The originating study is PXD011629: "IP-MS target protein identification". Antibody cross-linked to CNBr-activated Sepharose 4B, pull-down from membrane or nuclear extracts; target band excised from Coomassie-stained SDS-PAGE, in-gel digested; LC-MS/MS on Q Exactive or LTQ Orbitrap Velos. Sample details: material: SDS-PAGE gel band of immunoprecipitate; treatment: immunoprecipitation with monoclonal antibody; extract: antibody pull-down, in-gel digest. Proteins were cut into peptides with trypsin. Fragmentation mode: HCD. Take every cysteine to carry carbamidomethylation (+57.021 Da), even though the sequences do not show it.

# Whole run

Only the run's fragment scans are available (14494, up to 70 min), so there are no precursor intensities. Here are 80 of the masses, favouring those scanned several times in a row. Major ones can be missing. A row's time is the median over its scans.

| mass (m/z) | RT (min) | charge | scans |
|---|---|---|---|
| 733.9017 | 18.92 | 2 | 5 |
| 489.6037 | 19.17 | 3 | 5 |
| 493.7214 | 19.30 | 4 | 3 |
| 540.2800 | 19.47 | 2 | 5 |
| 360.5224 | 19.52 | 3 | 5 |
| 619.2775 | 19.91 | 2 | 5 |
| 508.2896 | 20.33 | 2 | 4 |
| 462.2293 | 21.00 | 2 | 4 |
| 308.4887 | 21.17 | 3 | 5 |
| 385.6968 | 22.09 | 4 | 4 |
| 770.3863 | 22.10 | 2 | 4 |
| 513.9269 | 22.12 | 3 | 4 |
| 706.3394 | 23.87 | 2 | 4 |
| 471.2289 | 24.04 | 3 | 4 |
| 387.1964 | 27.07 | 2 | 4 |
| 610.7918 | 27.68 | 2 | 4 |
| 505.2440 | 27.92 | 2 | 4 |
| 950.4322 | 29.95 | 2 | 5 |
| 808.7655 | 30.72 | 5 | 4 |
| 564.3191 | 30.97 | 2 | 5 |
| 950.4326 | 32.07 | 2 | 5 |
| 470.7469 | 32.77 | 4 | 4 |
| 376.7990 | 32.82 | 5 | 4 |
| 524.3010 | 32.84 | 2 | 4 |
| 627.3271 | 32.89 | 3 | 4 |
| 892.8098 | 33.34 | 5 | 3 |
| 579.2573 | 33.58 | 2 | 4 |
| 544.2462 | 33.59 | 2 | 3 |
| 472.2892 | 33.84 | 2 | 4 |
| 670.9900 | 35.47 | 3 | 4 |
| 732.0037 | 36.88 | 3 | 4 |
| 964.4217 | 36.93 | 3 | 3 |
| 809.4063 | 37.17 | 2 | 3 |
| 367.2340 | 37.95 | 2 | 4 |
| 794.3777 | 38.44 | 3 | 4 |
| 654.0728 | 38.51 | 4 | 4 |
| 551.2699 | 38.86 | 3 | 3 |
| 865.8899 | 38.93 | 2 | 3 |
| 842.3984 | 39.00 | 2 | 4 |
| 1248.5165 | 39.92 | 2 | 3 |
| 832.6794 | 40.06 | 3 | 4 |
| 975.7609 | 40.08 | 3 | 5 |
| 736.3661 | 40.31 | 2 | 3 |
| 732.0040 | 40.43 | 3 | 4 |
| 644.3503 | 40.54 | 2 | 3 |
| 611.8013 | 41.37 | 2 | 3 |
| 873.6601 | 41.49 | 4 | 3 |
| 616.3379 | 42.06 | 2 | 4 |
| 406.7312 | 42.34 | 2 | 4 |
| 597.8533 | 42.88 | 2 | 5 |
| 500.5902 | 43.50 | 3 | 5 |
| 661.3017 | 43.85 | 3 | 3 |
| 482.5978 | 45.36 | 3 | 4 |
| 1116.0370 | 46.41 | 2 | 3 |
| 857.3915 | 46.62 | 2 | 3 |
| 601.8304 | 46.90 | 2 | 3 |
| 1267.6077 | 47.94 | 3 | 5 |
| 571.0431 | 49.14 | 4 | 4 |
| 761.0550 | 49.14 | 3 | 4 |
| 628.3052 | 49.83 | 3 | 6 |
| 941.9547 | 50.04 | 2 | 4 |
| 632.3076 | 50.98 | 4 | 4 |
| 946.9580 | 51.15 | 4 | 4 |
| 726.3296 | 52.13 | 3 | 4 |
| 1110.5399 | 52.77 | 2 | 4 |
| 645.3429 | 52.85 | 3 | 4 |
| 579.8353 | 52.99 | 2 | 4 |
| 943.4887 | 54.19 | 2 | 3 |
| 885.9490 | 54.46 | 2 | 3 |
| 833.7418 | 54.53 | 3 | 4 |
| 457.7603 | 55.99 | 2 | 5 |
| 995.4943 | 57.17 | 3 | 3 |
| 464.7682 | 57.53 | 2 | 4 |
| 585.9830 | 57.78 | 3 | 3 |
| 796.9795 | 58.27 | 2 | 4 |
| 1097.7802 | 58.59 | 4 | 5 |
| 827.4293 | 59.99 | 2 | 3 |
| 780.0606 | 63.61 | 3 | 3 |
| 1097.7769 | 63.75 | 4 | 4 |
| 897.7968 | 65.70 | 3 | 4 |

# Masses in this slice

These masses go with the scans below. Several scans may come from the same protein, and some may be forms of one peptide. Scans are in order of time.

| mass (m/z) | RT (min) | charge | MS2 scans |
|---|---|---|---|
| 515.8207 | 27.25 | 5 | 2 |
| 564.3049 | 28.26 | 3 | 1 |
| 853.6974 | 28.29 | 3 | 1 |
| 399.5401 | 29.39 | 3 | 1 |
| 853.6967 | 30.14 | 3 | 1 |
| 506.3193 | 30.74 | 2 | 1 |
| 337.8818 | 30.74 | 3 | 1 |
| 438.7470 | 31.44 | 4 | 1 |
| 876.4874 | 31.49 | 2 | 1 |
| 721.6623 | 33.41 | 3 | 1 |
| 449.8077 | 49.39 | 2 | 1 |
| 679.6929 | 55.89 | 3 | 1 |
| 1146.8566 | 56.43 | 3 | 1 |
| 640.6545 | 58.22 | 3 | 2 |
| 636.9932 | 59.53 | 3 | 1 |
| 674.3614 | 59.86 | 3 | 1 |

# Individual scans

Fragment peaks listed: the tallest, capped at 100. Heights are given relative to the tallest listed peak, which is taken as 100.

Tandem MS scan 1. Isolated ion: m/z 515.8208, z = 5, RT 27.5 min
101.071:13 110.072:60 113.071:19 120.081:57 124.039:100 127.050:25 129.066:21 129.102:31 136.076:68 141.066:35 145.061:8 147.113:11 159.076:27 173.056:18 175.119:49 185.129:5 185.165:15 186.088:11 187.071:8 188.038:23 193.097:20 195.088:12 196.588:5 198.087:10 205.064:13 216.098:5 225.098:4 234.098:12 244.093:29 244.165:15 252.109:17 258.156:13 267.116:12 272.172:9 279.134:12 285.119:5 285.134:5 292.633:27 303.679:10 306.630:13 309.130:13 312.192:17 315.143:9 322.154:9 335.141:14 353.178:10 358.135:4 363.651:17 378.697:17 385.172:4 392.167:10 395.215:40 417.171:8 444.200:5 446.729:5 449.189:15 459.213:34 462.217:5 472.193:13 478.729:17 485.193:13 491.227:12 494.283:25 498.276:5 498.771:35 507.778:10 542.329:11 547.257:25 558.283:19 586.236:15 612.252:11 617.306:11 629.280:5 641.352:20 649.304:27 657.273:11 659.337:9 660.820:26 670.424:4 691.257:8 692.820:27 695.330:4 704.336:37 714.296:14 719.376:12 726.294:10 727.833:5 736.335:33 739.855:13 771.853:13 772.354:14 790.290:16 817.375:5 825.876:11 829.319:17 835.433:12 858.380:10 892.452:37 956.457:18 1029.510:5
Peak identities:
175.119: y1
322.154: y2
459.213: y3
558.283: y4
353.178: y5++
956.457: y8
478.729: y8++
547.257: y9++
649.304: y11++
692.820: y12++
462.217: y12+++
736.335: y13++
491.227: y13+++
771.853: y14++
205.064: b2
790.290: b9
258.156: y2-CH4SO
395.215: y3-CH4SO
494.283: y4-CH4SO
641.352: y5-CH4SO
835.433: y7-CH4SO
892.452: y8-CH4SO
446.729: y8-CH4SO++
1029.510: y9-CH4SO
617.306: y11-CH4SO++
660.820: y12-CH4SO++
704.336: y13-CH4SO++
739.855: y14-CH4SO++
141.066: b2-CH4SO
198.087: b3-CH4SO
392.167: b5-CH4SO
449.189: b6-CH4SO
612.252: b7-CH4SO
358.135: b8-H2O++
726.294: b9-CH4SO
186.088: int GGA
244.093: int AGD
252.109: int GGH
309.130: int GGHG
110.072: H immonium
120.081: F immonium
136.076: Y immonium
772.354: y14++ iso1
Possible peptides: {"GM[Oxidation]GGHGYGGAGDASSGFHGGHFVHM[Oxidation]R": 0.99}
From: Heterogeneous nuclear ribonucleoprotein H3 (HNRNPH3, P31942, Homo sapiens)

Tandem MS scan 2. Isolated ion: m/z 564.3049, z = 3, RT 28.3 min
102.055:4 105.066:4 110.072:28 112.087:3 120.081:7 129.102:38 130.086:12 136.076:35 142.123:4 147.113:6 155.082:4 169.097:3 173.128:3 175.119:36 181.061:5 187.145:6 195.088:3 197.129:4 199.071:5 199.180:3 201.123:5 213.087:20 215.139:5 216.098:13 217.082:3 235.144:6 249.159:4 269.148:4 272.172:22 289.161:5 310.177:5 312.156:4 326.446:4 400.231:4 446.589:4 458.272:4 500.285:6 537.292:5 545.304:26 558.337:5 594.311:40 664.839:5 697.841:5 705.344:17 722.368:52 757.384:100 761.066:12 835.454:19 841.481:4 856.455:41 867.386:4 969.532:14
Peak identities:
175.119: y1
272.172: y2
400.231: y3
537.292: y4
269.148: y4++
594.311: y5
722.368: y6
835.454: y7
458.272: b4
545.304: b5
757.384: b7
856.455: b8
969.532: b9
705.344: y6-NH3
173.128: int LS-CO
195.088: int GH
201.123: int LS
213.087: int PD
312.156: int PDV
110.072: H immonium
112.087: R-NH3 immonium
Possible peptides: {"RLSTSPDVIQGHQPR": 0.99}
From: Ubiquitin-conjugating enzyme E2 J1 (UBE2J1, Q9Y385, Homo sapiens)

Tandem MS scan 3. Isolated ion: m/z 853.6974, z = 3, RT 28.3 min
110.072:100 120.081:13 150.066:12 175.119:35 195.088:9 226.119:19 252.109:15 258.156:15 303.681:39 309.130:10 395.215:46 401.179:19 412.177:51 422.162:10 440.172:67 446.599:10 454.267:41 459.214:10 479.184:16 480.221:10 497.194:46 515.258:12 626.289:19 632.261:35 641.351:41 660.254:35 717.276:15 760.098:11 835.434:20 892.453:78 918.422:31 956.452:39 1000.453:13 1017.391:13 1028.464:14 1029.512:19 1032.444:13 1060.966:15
Against scan 1, the neutral mass is about 16.00 Da lighter. The peaks in common include that scan's y1, y3 and y8.
Peak identities:
175.119: y1
459.214: y3
956.452: y8
440.172: b5
497.194: b6
660.254: b7
717.276: b8
1017.391: b12
258.156: y2-CH4SO
395.215: y3-CH4SO
641.351: y5-CH4SO
835.434: y7-CH4SO
892.453: y8-CH4SO
1029.512: y9-CH4SO
422.162: b5-H2O
479.184: b6-H2O
412.177: a5
632.261: a7
252.109: int GGH
309.130: int GGHG
110.072: H immonium
120.081: F immonium
Possible peptides: {"GMGGHGYGGAGDASSGFHGGHFVHM[Oxidation]R": 0.90}
From: Heterogeneous nuclear ribonucleoprotein H3 (HNRNPH3, P31942, Homo sapiens)

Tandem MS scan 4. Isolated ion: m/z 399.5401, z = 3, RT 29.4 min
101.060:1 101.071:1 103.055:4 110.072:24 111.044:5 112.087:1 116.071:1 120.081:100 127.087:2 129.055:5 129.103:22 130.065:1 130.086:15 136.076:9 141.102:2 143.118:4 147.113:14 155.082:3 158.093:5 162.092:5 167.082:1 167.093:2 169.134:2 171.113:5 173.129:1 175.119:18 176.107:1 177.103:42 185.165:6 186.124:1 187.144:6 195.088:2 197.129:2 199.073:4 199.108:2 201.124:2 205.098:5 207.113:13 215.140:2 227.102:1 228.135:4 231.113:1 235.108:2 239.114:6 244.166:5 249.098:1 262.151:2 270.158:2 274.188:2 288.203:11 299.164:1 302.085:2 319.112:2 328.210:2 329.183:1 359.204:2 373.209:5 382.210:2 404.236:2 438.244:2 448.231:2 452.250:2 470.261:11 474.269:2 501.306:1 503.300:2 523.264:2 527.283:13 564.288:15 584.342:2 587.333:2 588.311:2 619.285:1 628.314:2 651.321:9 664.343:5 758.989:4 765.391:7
Peak identities:
147.113: y1
373.209: y3
470.261: y4
527.283: y5
664.343: y6
765.391: y7
205.098: b2
129.103: y1-H2O
130.086: y1-NH3
452.250: y4-H2O
177.103: a2
127.087: int GP-CO
143.118: int GI-CO
155.082: int GP
167.093: int HG-CO
171.113: int GI
187.144: int IT-CO
195.088: int HG
197.129: int IT-H2O
199.108: int PE-CO
215.140: int IT
227.102: int PE
228.135: int GGI
239.114: int TH
329.183: int GGIT
110.072: H immonium
120.081: F immonium
Possible peptides: {"GFGGITHGPPEK": 0.99}
From: Very long-chain specific acyl-CoA dehydrogenase, mitochondrial (ACADVL, P49748, Homo sapiens)

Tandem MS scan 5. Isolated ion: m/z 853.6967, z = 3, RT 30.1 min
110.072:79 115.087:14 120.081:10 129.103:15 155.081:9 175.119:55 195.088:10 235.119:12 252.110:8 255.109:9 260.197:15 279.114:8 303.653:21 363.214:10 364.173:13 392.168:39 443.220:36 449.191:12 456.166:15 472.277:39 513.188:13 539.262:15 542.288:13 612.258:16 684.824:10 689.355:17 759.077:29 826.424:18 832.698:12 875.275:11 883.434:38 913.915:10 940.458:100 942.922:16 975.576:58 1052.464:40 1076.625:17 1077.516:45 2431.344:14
Compared with scan 1, this peptide measures about 16.00 Da lighter. Shared peaks include that scan's y1. Shifted by that mass, divided by the ion's charge: scan 1's y3 to 443.220, y4 to 542.288, y8 to 940.458, y9++ to 539.262, y12++ to 684.824.
Peak identities:
175.119: y1
443.220: y3
542.288: y4
689.355: y5
883.434: y7
940.458: y8
1077.516: y9
539.262: y9++
684.824: y12++
913.915: y18++
1052.464: y21++
456.166: b5
513.188: b6
255.109: b4-CH4SO
392.168: b5-CH4SO
449.191: b6-CH4SO
195.088: int GH
252.110: int GGH
110.072: H immonium
120.081: F immonium
Possible peptides: {"GM[Oxidation]GGHGYGGAGDASSGFHGGHFVHMR": 0.90}
From: Heterogeneous nuclear ribonucleoprotein H3 (HNRNPH3, P31942, Homo sapiens)

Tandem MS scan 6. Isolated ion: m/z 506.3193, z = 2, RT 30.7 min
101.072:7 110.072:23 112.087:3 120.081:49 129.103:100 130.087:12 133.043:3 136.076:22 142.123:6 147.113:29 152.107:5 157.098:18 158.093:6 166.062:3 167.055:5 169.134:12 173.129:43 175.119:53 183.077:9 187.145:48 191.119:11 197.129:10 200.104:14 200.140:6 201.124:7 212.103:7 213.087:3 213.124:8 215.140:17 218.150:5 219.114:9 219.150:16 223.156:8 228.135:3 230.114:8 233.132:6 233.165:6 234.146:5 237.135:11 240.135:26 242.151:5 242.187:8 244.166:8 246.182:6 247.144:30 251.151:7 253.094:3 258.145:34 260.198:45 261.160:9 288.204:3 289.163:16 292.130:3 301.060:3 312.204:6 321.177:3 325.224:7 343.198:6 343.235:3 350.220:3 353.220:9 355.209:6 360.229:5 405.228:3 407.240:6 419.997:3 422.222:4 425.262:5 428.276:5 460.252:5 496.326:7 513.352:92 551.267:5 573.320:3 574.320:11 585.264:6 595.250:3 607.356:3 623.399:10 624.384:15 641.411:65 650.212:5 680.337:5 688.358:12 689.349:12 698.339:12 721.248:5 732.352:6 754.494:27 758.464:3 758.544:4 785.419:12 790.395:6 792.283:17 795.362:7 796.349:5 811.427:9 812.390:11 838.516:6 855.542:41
Peak identities:
175.119: y1
513.352: y4
641.411: y5
754.494: y6
855.542: y7
428.276: y7++
157.098: b2
258.145: b3
158.093: y1-NH3
496.326: y4-NH3
624.384: y5-NH3
838.516: y7-NH3
240.135: b3-H2O
353.220: b4-H2O
129.103: a2
343.198: int TIQ
101.072: Q immonium
112.087: R-NH3 immonium
Possible peptides: {"GVTIQPLKR": 0.99}
From: Large ribosomal subunit protein uL15m (MRPL15, Q9P015, Homo sapiens)

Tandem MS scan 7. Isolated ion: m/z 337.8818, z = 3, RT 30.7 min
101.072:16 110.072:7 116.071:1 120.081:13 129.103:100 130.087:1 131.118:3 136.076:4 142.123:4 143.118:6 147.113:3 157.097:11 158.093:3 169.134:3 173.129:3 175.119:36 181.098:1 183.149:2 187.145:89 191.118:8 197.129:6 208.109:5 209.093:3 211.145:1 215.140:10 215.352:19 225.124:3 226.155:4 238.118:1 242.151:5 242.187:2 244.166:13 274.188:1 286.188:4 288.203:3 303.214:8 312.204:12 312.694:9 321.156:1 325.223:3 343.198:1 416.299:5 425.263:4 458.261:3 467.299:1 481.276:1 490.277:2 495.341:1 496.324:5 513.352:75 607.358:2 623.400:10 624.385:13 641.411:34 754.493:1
The same neutral mass as scan 6, in a different charge state and at about the same time. The peaks in common include scan 6's b2, y1, y4, y5 and y6.
Peak identities:
175.119: y1
303.214: y2
416.299: y3
513.352: y4
641.411: y5
754.493: y6
157.097: b2
158.093: y1-NH3
286.188: y2-NH3
495.341: y4-H2O
496.324: y4-NH3
624.385: y5-NH3
312.694: y5-NH3++
481.276: b5-H2O
129.103: a2
183.149: int PL-CO
187.145: int TI-CO
197.129: int TI-H2O
211.145: int PL
215.140: int TI
242.151: int IQ
242.187: int LK
343.198: int TIQ
467.299: int QPLK
101.072: Q immonium
Possible peptides: {"GVTIQPLKR": 0.99}
From: Large ribosomal subunit protein uL15m (MRPL15, Q9P015, Homo sapiens)

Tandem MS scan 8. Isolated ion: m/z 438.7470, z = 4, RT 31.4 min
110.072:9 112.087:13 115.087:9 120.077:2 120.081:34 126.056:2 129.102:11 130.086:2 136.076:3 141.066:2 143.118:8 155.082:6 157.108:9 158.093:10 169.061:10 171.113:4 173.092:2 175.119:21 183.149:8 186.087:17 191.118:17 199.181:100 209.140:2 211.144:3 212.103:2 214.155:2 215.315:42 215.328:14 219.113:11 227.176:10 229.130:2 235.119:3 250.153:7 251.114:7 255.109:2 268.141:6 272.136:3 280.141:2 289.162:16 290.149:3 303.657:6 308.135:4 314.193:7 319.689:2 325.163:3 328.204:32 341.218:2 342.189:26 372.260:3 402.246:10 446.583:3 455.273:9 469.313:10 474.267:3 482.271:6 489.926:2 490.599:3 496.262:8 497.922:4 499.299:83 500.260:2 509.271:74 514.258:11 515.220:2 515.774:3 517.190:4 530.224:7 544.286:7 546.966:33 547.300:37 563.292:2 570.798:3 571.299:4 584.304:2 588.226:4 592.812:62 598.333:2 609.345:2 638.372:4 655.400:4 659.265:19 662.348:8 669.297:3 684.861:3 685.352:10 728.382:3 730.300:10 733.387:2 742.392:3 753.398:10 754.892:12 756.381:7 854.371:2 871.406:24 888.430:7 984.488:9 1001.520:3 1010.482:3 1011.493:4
Peak identities:
175.119: y1
289.162: y3
402.246: y4
499.299: y5
250.153: y5++
655.400: y6
328.204: y6++
515.774: y9++
544.286: y10++
592.812: y11++
509.271: y14+++
546.966: y15+++
227.176: b2
157.108: y1-H2O
158.093: y1-NH3
272.136: y3-NH3
482.271: y5-NH3
638.372: y6-NH3
319.689: y6-NH3++
753.398: y7-NH3
584.304: y11-NH3++
662.348: y12-NH3++
754.892: y14-NH3++
199.181: a2
143.118: int LG-CO
155.082: int PG
171.113: int LG
183.149: int PI-CO
186.087: int GQ
211.144: int PI
342.189: int GQR
455.273: int LGQR
530.224: int PGPYD
742.392: int PYDRPI
112.087: R-NH3 immonium
136.076: Y immonium
547.300: y15+++ iso1
Possible peptides: {"LLGQRPGPYDRPIGGR": 0.99}
From: Heterogeneous nuclear ribonucleoprotein H3 (HNRNPH3, P31942, Homo sapiens)

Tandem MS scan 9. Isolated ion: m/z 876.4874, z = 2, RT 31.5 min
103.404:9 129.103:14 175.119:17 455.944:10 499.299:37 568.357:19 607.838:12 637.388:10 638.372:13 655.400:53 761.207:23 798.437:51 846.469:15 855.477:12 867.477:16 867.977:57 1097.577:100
Same neutral mass as scan 8, at another charge and at about the same time. The peaks in common include that scan's y1, y5 and y6.
Peak identities:
175.119: y1
499.299: y5
655.400: y6
568.357: b5
1097.577: b10
638.372: y6-NH3
867.477: parent-H2O++
867.977: parent-NH3++
Possible peptides: {"LLGQRPGPYDRPIGGR": 0.90}
From: Heterogeneous nuclear ribonucleoprotein H3 (HNRNPH3, P31942, Homo sapiens)

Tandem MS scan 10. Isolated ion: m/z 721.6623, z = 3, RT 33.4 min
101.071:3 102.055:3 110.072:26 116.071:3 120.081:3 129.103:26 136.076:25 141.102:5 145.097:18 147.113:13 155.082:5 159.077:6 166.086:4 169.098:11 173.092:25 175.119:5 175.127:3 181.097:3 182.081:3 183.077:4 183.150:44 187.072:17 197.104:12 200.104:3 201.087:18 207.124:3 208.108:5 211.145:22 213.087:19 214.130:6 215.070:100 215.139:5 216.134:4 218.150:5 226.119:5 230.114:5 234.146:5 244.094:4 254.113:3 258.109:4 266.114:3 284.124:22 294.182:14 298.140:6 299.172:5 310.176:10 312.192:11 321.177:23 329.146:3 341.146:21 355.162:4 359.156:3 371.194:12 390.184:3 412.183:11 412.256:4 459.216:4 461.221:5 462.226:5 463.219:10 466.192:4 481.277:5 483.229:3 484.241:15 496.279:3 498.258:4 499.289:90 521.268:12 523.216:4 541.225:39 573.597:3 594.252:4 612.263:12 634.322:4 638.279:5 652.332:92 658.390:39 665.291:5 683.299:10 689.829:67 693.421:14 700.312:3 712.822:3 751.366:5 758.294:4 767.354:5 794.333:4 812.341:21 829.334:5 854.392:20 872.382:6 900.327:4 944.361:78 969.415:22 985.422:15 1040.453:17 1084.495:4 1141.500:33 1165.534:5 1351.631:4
Peak identities:
147.113: y1
234.146: y2
321.177: y3
484.241: y4
652.332: y6
767.354: y7
854.392: y8
969.415: y9
1040.453: y10
1141.500: y11
1351.631: y13
201.087: b2
612.263: b7
683.299: b8
812.341: b9
129.103: y1-H2O
216.134: y2-H2O
634.322: y6-H2O
183.077: b2-H2O
254.113: b3-H2O
466.192: b5-H2O
594.252: b7-H2O
665.291: b8-H2O
794.333: b9-H2O
102.055: a1
173.092: a2
200.104: int AGA
244.094: int DAG
258.109: int GAE
284.124: int APD
294.182: int PIT-H2O
298.140: int AEP
312.192: int PIT
329.146: int AGAE
341.146: int PDAG
355.162: int AAPD
412.183: int PDAGA
498.258: int PITAD
541.225: int PDAGAE
136.076: Y immonium
Possible peptides: {"EAAPDAGAEPITADSDPAYSSK": 0.98}
From: Cell cycle and apoptosis regulator protein 2 (CCAR2, Q8N163, Homo sapiens)

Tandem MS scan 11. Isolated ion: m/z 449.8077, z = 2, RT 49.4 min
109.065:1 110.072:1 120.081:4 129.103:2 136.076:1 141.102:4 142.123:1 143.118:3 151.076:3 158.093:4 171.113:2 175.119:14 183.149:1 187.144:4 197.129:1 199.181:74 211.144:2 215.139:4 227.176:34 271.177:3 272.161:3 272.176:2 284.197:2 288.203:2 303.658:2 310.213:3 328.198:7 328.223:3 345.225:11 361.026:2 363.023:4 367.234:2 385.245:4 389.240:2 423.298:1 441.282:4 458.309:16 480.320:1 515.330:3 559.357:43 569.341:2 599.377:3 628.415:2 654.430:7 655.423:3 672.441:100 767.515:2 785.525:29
Peak identities:
175.119: y1
288.203: y2
345.225: y3
458.309: y4
559.357: y5
672.441: y6
785.525: y7
227.176: b2
158.093: y1-NH3
271.177: y2-NH3
328.198: y3-NH3
441.282: y4-NH3
654.430: y6-H2O
767.515: y7-H2O
423.298: b4-H2O
199.181: a2
143.118: int LG-CO
171.113: int LG
187.144: int LT-CO
197.129: int LT-H2O
215.139: int LT
272.161: int TLG
284.197: int LGI
310.213: int LLT-H2O
328.223: int LLT
385.245: int LTLG
Possible peptides: {"ILLTLGIR": 0.99}
From: Cell cycle and apoptosis regulator protein 2 (CCAR2, Q8N163, Homo sapiens)

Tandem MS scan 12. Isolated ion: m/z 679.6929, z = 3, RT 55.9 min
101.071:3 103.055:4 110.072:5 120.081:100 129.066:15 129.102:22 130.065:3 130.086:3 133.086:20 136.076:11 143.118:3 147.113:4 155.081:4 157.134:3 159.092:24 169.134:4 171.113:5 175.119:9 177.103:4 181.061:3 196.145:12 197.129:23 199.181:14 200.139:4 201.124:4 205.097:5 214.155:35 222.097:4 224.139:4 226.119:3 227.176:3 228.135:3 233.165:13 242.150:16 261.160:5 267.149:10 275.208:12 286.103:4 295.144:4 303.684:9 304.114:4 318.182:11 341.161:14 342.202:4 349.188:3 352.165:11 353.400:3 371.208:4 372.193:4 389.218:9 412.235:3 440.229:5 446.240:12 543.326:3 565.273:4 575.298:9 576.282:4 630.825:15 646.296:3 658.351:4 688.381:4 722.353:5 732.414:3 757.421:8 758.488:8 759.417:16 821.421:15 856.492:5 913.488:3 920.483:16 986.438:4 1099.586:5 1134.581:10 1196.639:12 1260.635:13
Peak identities:
147.113: y1
275.208: y2
722.353: y6
821.421: y7
920.483: y8
1260.635: y11
630.825: y11++
242.150: b2
389.218: b3
129.102: y1-H2O
130.086: y1-NH3
658.351: y6-CH4SO
757.421: y7-CH4SO
856.492: y8-CH4SO
1099.586: y10-CH4SO
1196.639: y11-CH4SO
224.139: b2-H2O
371.208: b3-H2O
372.193: b3-NH3
575.298: b5-H2O
576.282: b5-NH3
688.381: b6-H2O
759.417: b7-H2O
913.488: b9-H2O
101.071: a1
214.155: a2
143.118: int GL-CO
155.081: int PG
171.113: int GL
177.103: int FG-CO
205.097: int FG
226.119: int APG
233.165: int IF-CO
261.160: int IF
267.149: int FF-CO
295.144: int FF
318.182: int FGL
341.161: int PGW
352.165: int FFG
440.229: int PGWV
120.081: F immonium
159.092: W immonium
Possible peptides: {"QIFFGLAPGWVVNM[Oxidation]ADKK": 0.90}
From: Large ribosomal subunit protein uL15m (MRPL15, Q9P015, Homo sapiens)

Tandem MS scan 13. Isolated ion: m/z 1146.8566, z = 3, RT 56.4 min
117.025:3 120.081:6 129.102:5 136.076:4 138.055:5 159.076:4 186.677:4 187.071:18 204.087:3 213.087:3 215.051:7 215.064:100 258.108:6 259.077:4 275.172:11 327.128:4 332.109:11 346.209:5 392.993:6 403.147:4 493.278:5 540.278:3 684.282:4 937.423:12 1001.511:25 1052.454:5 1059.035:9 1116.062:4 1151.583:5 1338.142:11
Peak identities:
275.172: y3
346.209: y4
493.278: y5
937.423: y9
1052.454: y10
1001.511: y18++
187.071: b2
258.108: b3
129.102: y1-H2O
327.128: b4-H2O
684.282: b7-H2O
159.076: a2
332.109: int SED
403.147: int ASED
120.081: F immonium
Possible peptides: {"GEASEDLCEM[Oxidation]ALDPELLLLRDDGEEEFAGAK": 0.90}
From: Cell cycle and apoptosis regulator protein 2 (CCAR2, Q8N163, Homo sapiens)

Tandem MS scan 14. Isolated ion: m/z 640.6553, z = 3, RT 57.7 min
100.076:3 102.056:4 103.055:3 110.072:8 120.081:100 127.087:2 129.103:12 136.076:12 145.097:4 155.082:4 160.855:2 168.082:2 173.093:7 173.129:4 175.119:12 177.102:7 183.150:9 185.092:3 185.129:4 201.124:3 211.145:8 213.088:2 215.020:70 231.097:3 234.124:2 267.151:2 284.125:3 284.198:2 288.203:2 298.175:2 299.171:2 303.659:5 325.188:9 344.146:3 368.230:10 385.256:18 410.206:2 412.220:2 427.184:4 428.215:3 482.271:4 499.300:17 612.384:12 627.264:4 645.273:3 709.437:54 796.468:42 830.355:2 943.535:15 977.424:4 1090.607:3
Peak identities:
175.119: y1
288.203: y2
385.256: y3
499.300: y4
612.384: y5
709.437: y6
796.468: y7
943.535: y8
1090.607: y9
173.093: b2
645.273: b6
830.355: b8
977.424: b9
368.230: y3-NH3
482.271: y4-NH3
155.082: b2-H2O
284.125: b3-H2O
627.264: b6-H2O
145.097: a2
183.150: int PL-CO
185.092: int SP
185.129: int IA
211.145: int PL
213.088: int TE-H2O
231.097: int TE
298.175: int SPL
299.171: int IAN
325.188: int PLN
344.146: int N[Deamidated]DI
412.220: int SPLN
102.056: E immonium
120.081: F immonium
Possible peptides: {"ATEN[Deamidated]DIANFFSPLNPIR": 0.90}
From: Heterogeneous nuclear ribonucleoprotein H3 (HNRNPH3, P31942, Homo sapiens)

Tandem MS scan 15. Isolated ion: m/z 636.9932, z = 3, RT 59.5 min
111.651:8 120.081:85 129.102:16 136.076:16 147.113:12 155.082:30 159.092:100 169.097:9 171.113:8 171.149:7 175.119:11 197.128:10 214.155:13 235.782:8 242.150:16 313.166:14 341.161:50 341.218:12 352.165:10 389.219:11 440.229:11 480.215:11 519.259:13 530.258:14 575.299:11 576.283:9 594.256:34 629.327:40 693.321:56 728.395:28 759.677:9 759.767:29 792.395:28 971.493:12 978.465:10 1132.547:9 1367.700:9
Against scan 12, the neutral mass is about 128.10 Da lighter. Shared peaks include scan 12's b2, b3 and y1. Moved by the same mass: scan 12's y6 to 594.256 (y5 here), y7 to 693.321 (y6 here), y8 to 792.395 (y7 here), y11 to 1132.547 (y10 here).
Peak identities:
147.113: y1
480.215: y4
594.256: y5
693.321: y6
792.395: y7
978.465: y8
1132.547: y10
242.150: b2
389.219: b3
129.102: y1-H2O
530.258: y5-CH4SO
629.327: y6-CH4SO
728.395: y7-CH4SO
971.493: y9-CH4SO
519.259: b4-NH3
575.299: b5-H2O
576.283: b5-NH3
214.155: a2
155.082: int PG
169.097: int AP
171.113: int GL
341.161: int PGW
352.165: int FFG
440.229: int PGWV
120.081: F immonium
159.092: W immonium
Possible peptides: {"QIFFGLAPGWVVNM[Oxidation]ADK": 0.99}
From: Large ribosomal subunit protein uL15m (MRPL15, Q9P015, Homo sapiens)

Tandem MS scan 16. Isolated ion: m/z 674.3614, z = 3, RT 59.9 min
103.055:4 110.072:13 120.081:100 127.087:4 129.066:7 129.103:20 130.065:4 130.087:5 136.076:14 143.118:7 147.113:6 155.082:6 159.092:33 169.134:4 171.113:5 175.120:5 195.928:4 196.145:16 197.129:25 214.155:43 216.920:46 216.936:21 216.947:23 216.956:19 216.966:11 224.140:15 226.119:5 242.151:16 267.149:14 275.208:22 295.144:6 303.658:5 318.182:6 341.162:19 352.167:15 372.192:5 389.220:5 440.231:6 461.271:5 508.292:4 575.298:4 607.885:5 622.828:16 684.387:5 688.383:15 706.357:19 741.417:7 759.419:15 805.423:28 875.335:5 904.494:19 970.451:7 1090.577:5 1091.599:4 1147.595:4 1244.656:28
Against scan 12, the neutral mass is about 15.99 Da lighter. Shared peaks include scan 12's b2, b3, y1 and y2. Shifted by that mass, divided by the ion's charge: scan 12's y6 to 706.357, y7 to 805.423, y8 to 904.494, y11 to 1244.656, y11++ to 622.828.
Peak identities:
147.113: y1
275.208: y2
461.271: y4
706.357: y6
805.423: y7
904.494: y8
1090.577: y9
1147.595: y10
1244.656: y11
622.828: y11++
242.151: b2
389.220: b3
129.103: y1-H2O
130.087: y1-NH3
224.140: b2-H2O
372.192: b3-NH3
575.298: b5-H2O
688.383: b6-H2O
759.419: b7-H2O
214.155: a2
127.087: int PG-CO
143.118: int GL-CO
155.082: int PG
171.113: int GL
226.119: int APG
267.149: int FF-CO
295.144: int FF
318.182: int FGL
341.162: int PGW
352.167: int FFG
440.231: int PGWV
120.081: F immonium
159.092: W immonium
Possible peptides: {"QIFFGLAPGWVVNMADKK": 0.99}
From: Large ribosomal subunit protein uL15m (MRPL15, Q9P015, Homo sapiens)

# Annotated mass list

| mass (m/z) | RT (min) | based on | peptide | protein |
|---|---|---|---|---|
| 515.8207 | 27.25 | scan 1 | GM[Oxidation]GGHGYGGAGDASSGFHGGHFVHM[Oxidation]R | HNRNPH3 |
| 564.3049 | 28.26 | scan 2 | RLSTSPDVIQGHQPR | UBE2J1 |
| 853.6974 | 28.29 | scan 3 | GMGGHGYGGAGDASSGFHGGHFVHM[Oxidation]R | HNRNPH3 |
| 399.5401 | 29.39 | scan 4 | GFGGITHGPPEK | ACADVL |
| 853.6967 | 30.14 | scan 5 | GM[Oxidation]GGHGYGGAGDASSGFHGGHFVHMR | HNRNPH3 |
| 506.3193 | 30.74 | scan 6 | GVTIQPLKR | MRPL15 |
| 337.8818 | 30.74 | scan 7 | GVTIQPLKR | MRPL15 |
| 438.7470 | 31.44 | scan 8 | LLGQRPGPYDRPIGGR | HNRNPH3 |
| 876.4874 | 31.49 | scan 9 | LLGQRPGPYDRPIGGR | HNRNPH3 |
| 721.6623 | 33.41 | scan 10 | EAAPDAGAEPITADSDPAYSSK | CCAR2 |
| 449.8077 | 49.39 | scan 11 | ILLTLGIR | CCAR2 |
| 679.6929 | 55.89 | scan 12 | QIFFGLAPGWVVNM[Oxidation]ADKK | MRPL15 |
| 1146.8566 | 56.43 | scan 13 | GEASEDLCEM[Oxidation]ALDPELLLLRDDGEEEFAGAK | CCAR2 |
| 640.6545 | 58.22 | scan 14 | ATEN[Deamidated]DIANFFSPLNPIR | HNRNPH3 |
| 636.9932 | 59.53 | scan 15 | QIFFGLAPGWVVNM[Oxidation]ADK | MRPL15 |
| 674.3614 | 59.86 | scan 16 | QIFFGLAPGWVVNMADKK | MRPL15 |

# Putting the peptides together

- Scans 1, 3, 5, 8, 9 and 14: 3 peptides of Heterogeneous nuclear ribonucleoprotein H3 (HNRNPH3, P31942, Homo sapiens). These scans cover residues 106-121, 175-200 and 206-222 of its 346 residues.
- Scans 6, 7, 12, 15 and 16: 3 peptides of Large ribosomal subunit protein uL15m (MRPL15, Q9P015, Homo sapiens). These scans cover residues 126-134 and 264-281 of its 296 residues.
- Scans 10, 11 and 13: 3 peptides of Cell cycle and apoptosis regulator protein 2 (CCAR2, Q8N163, Homo sapiens). These scans cover residues 288-309, 637-667 and 728-735 of its 923 residues.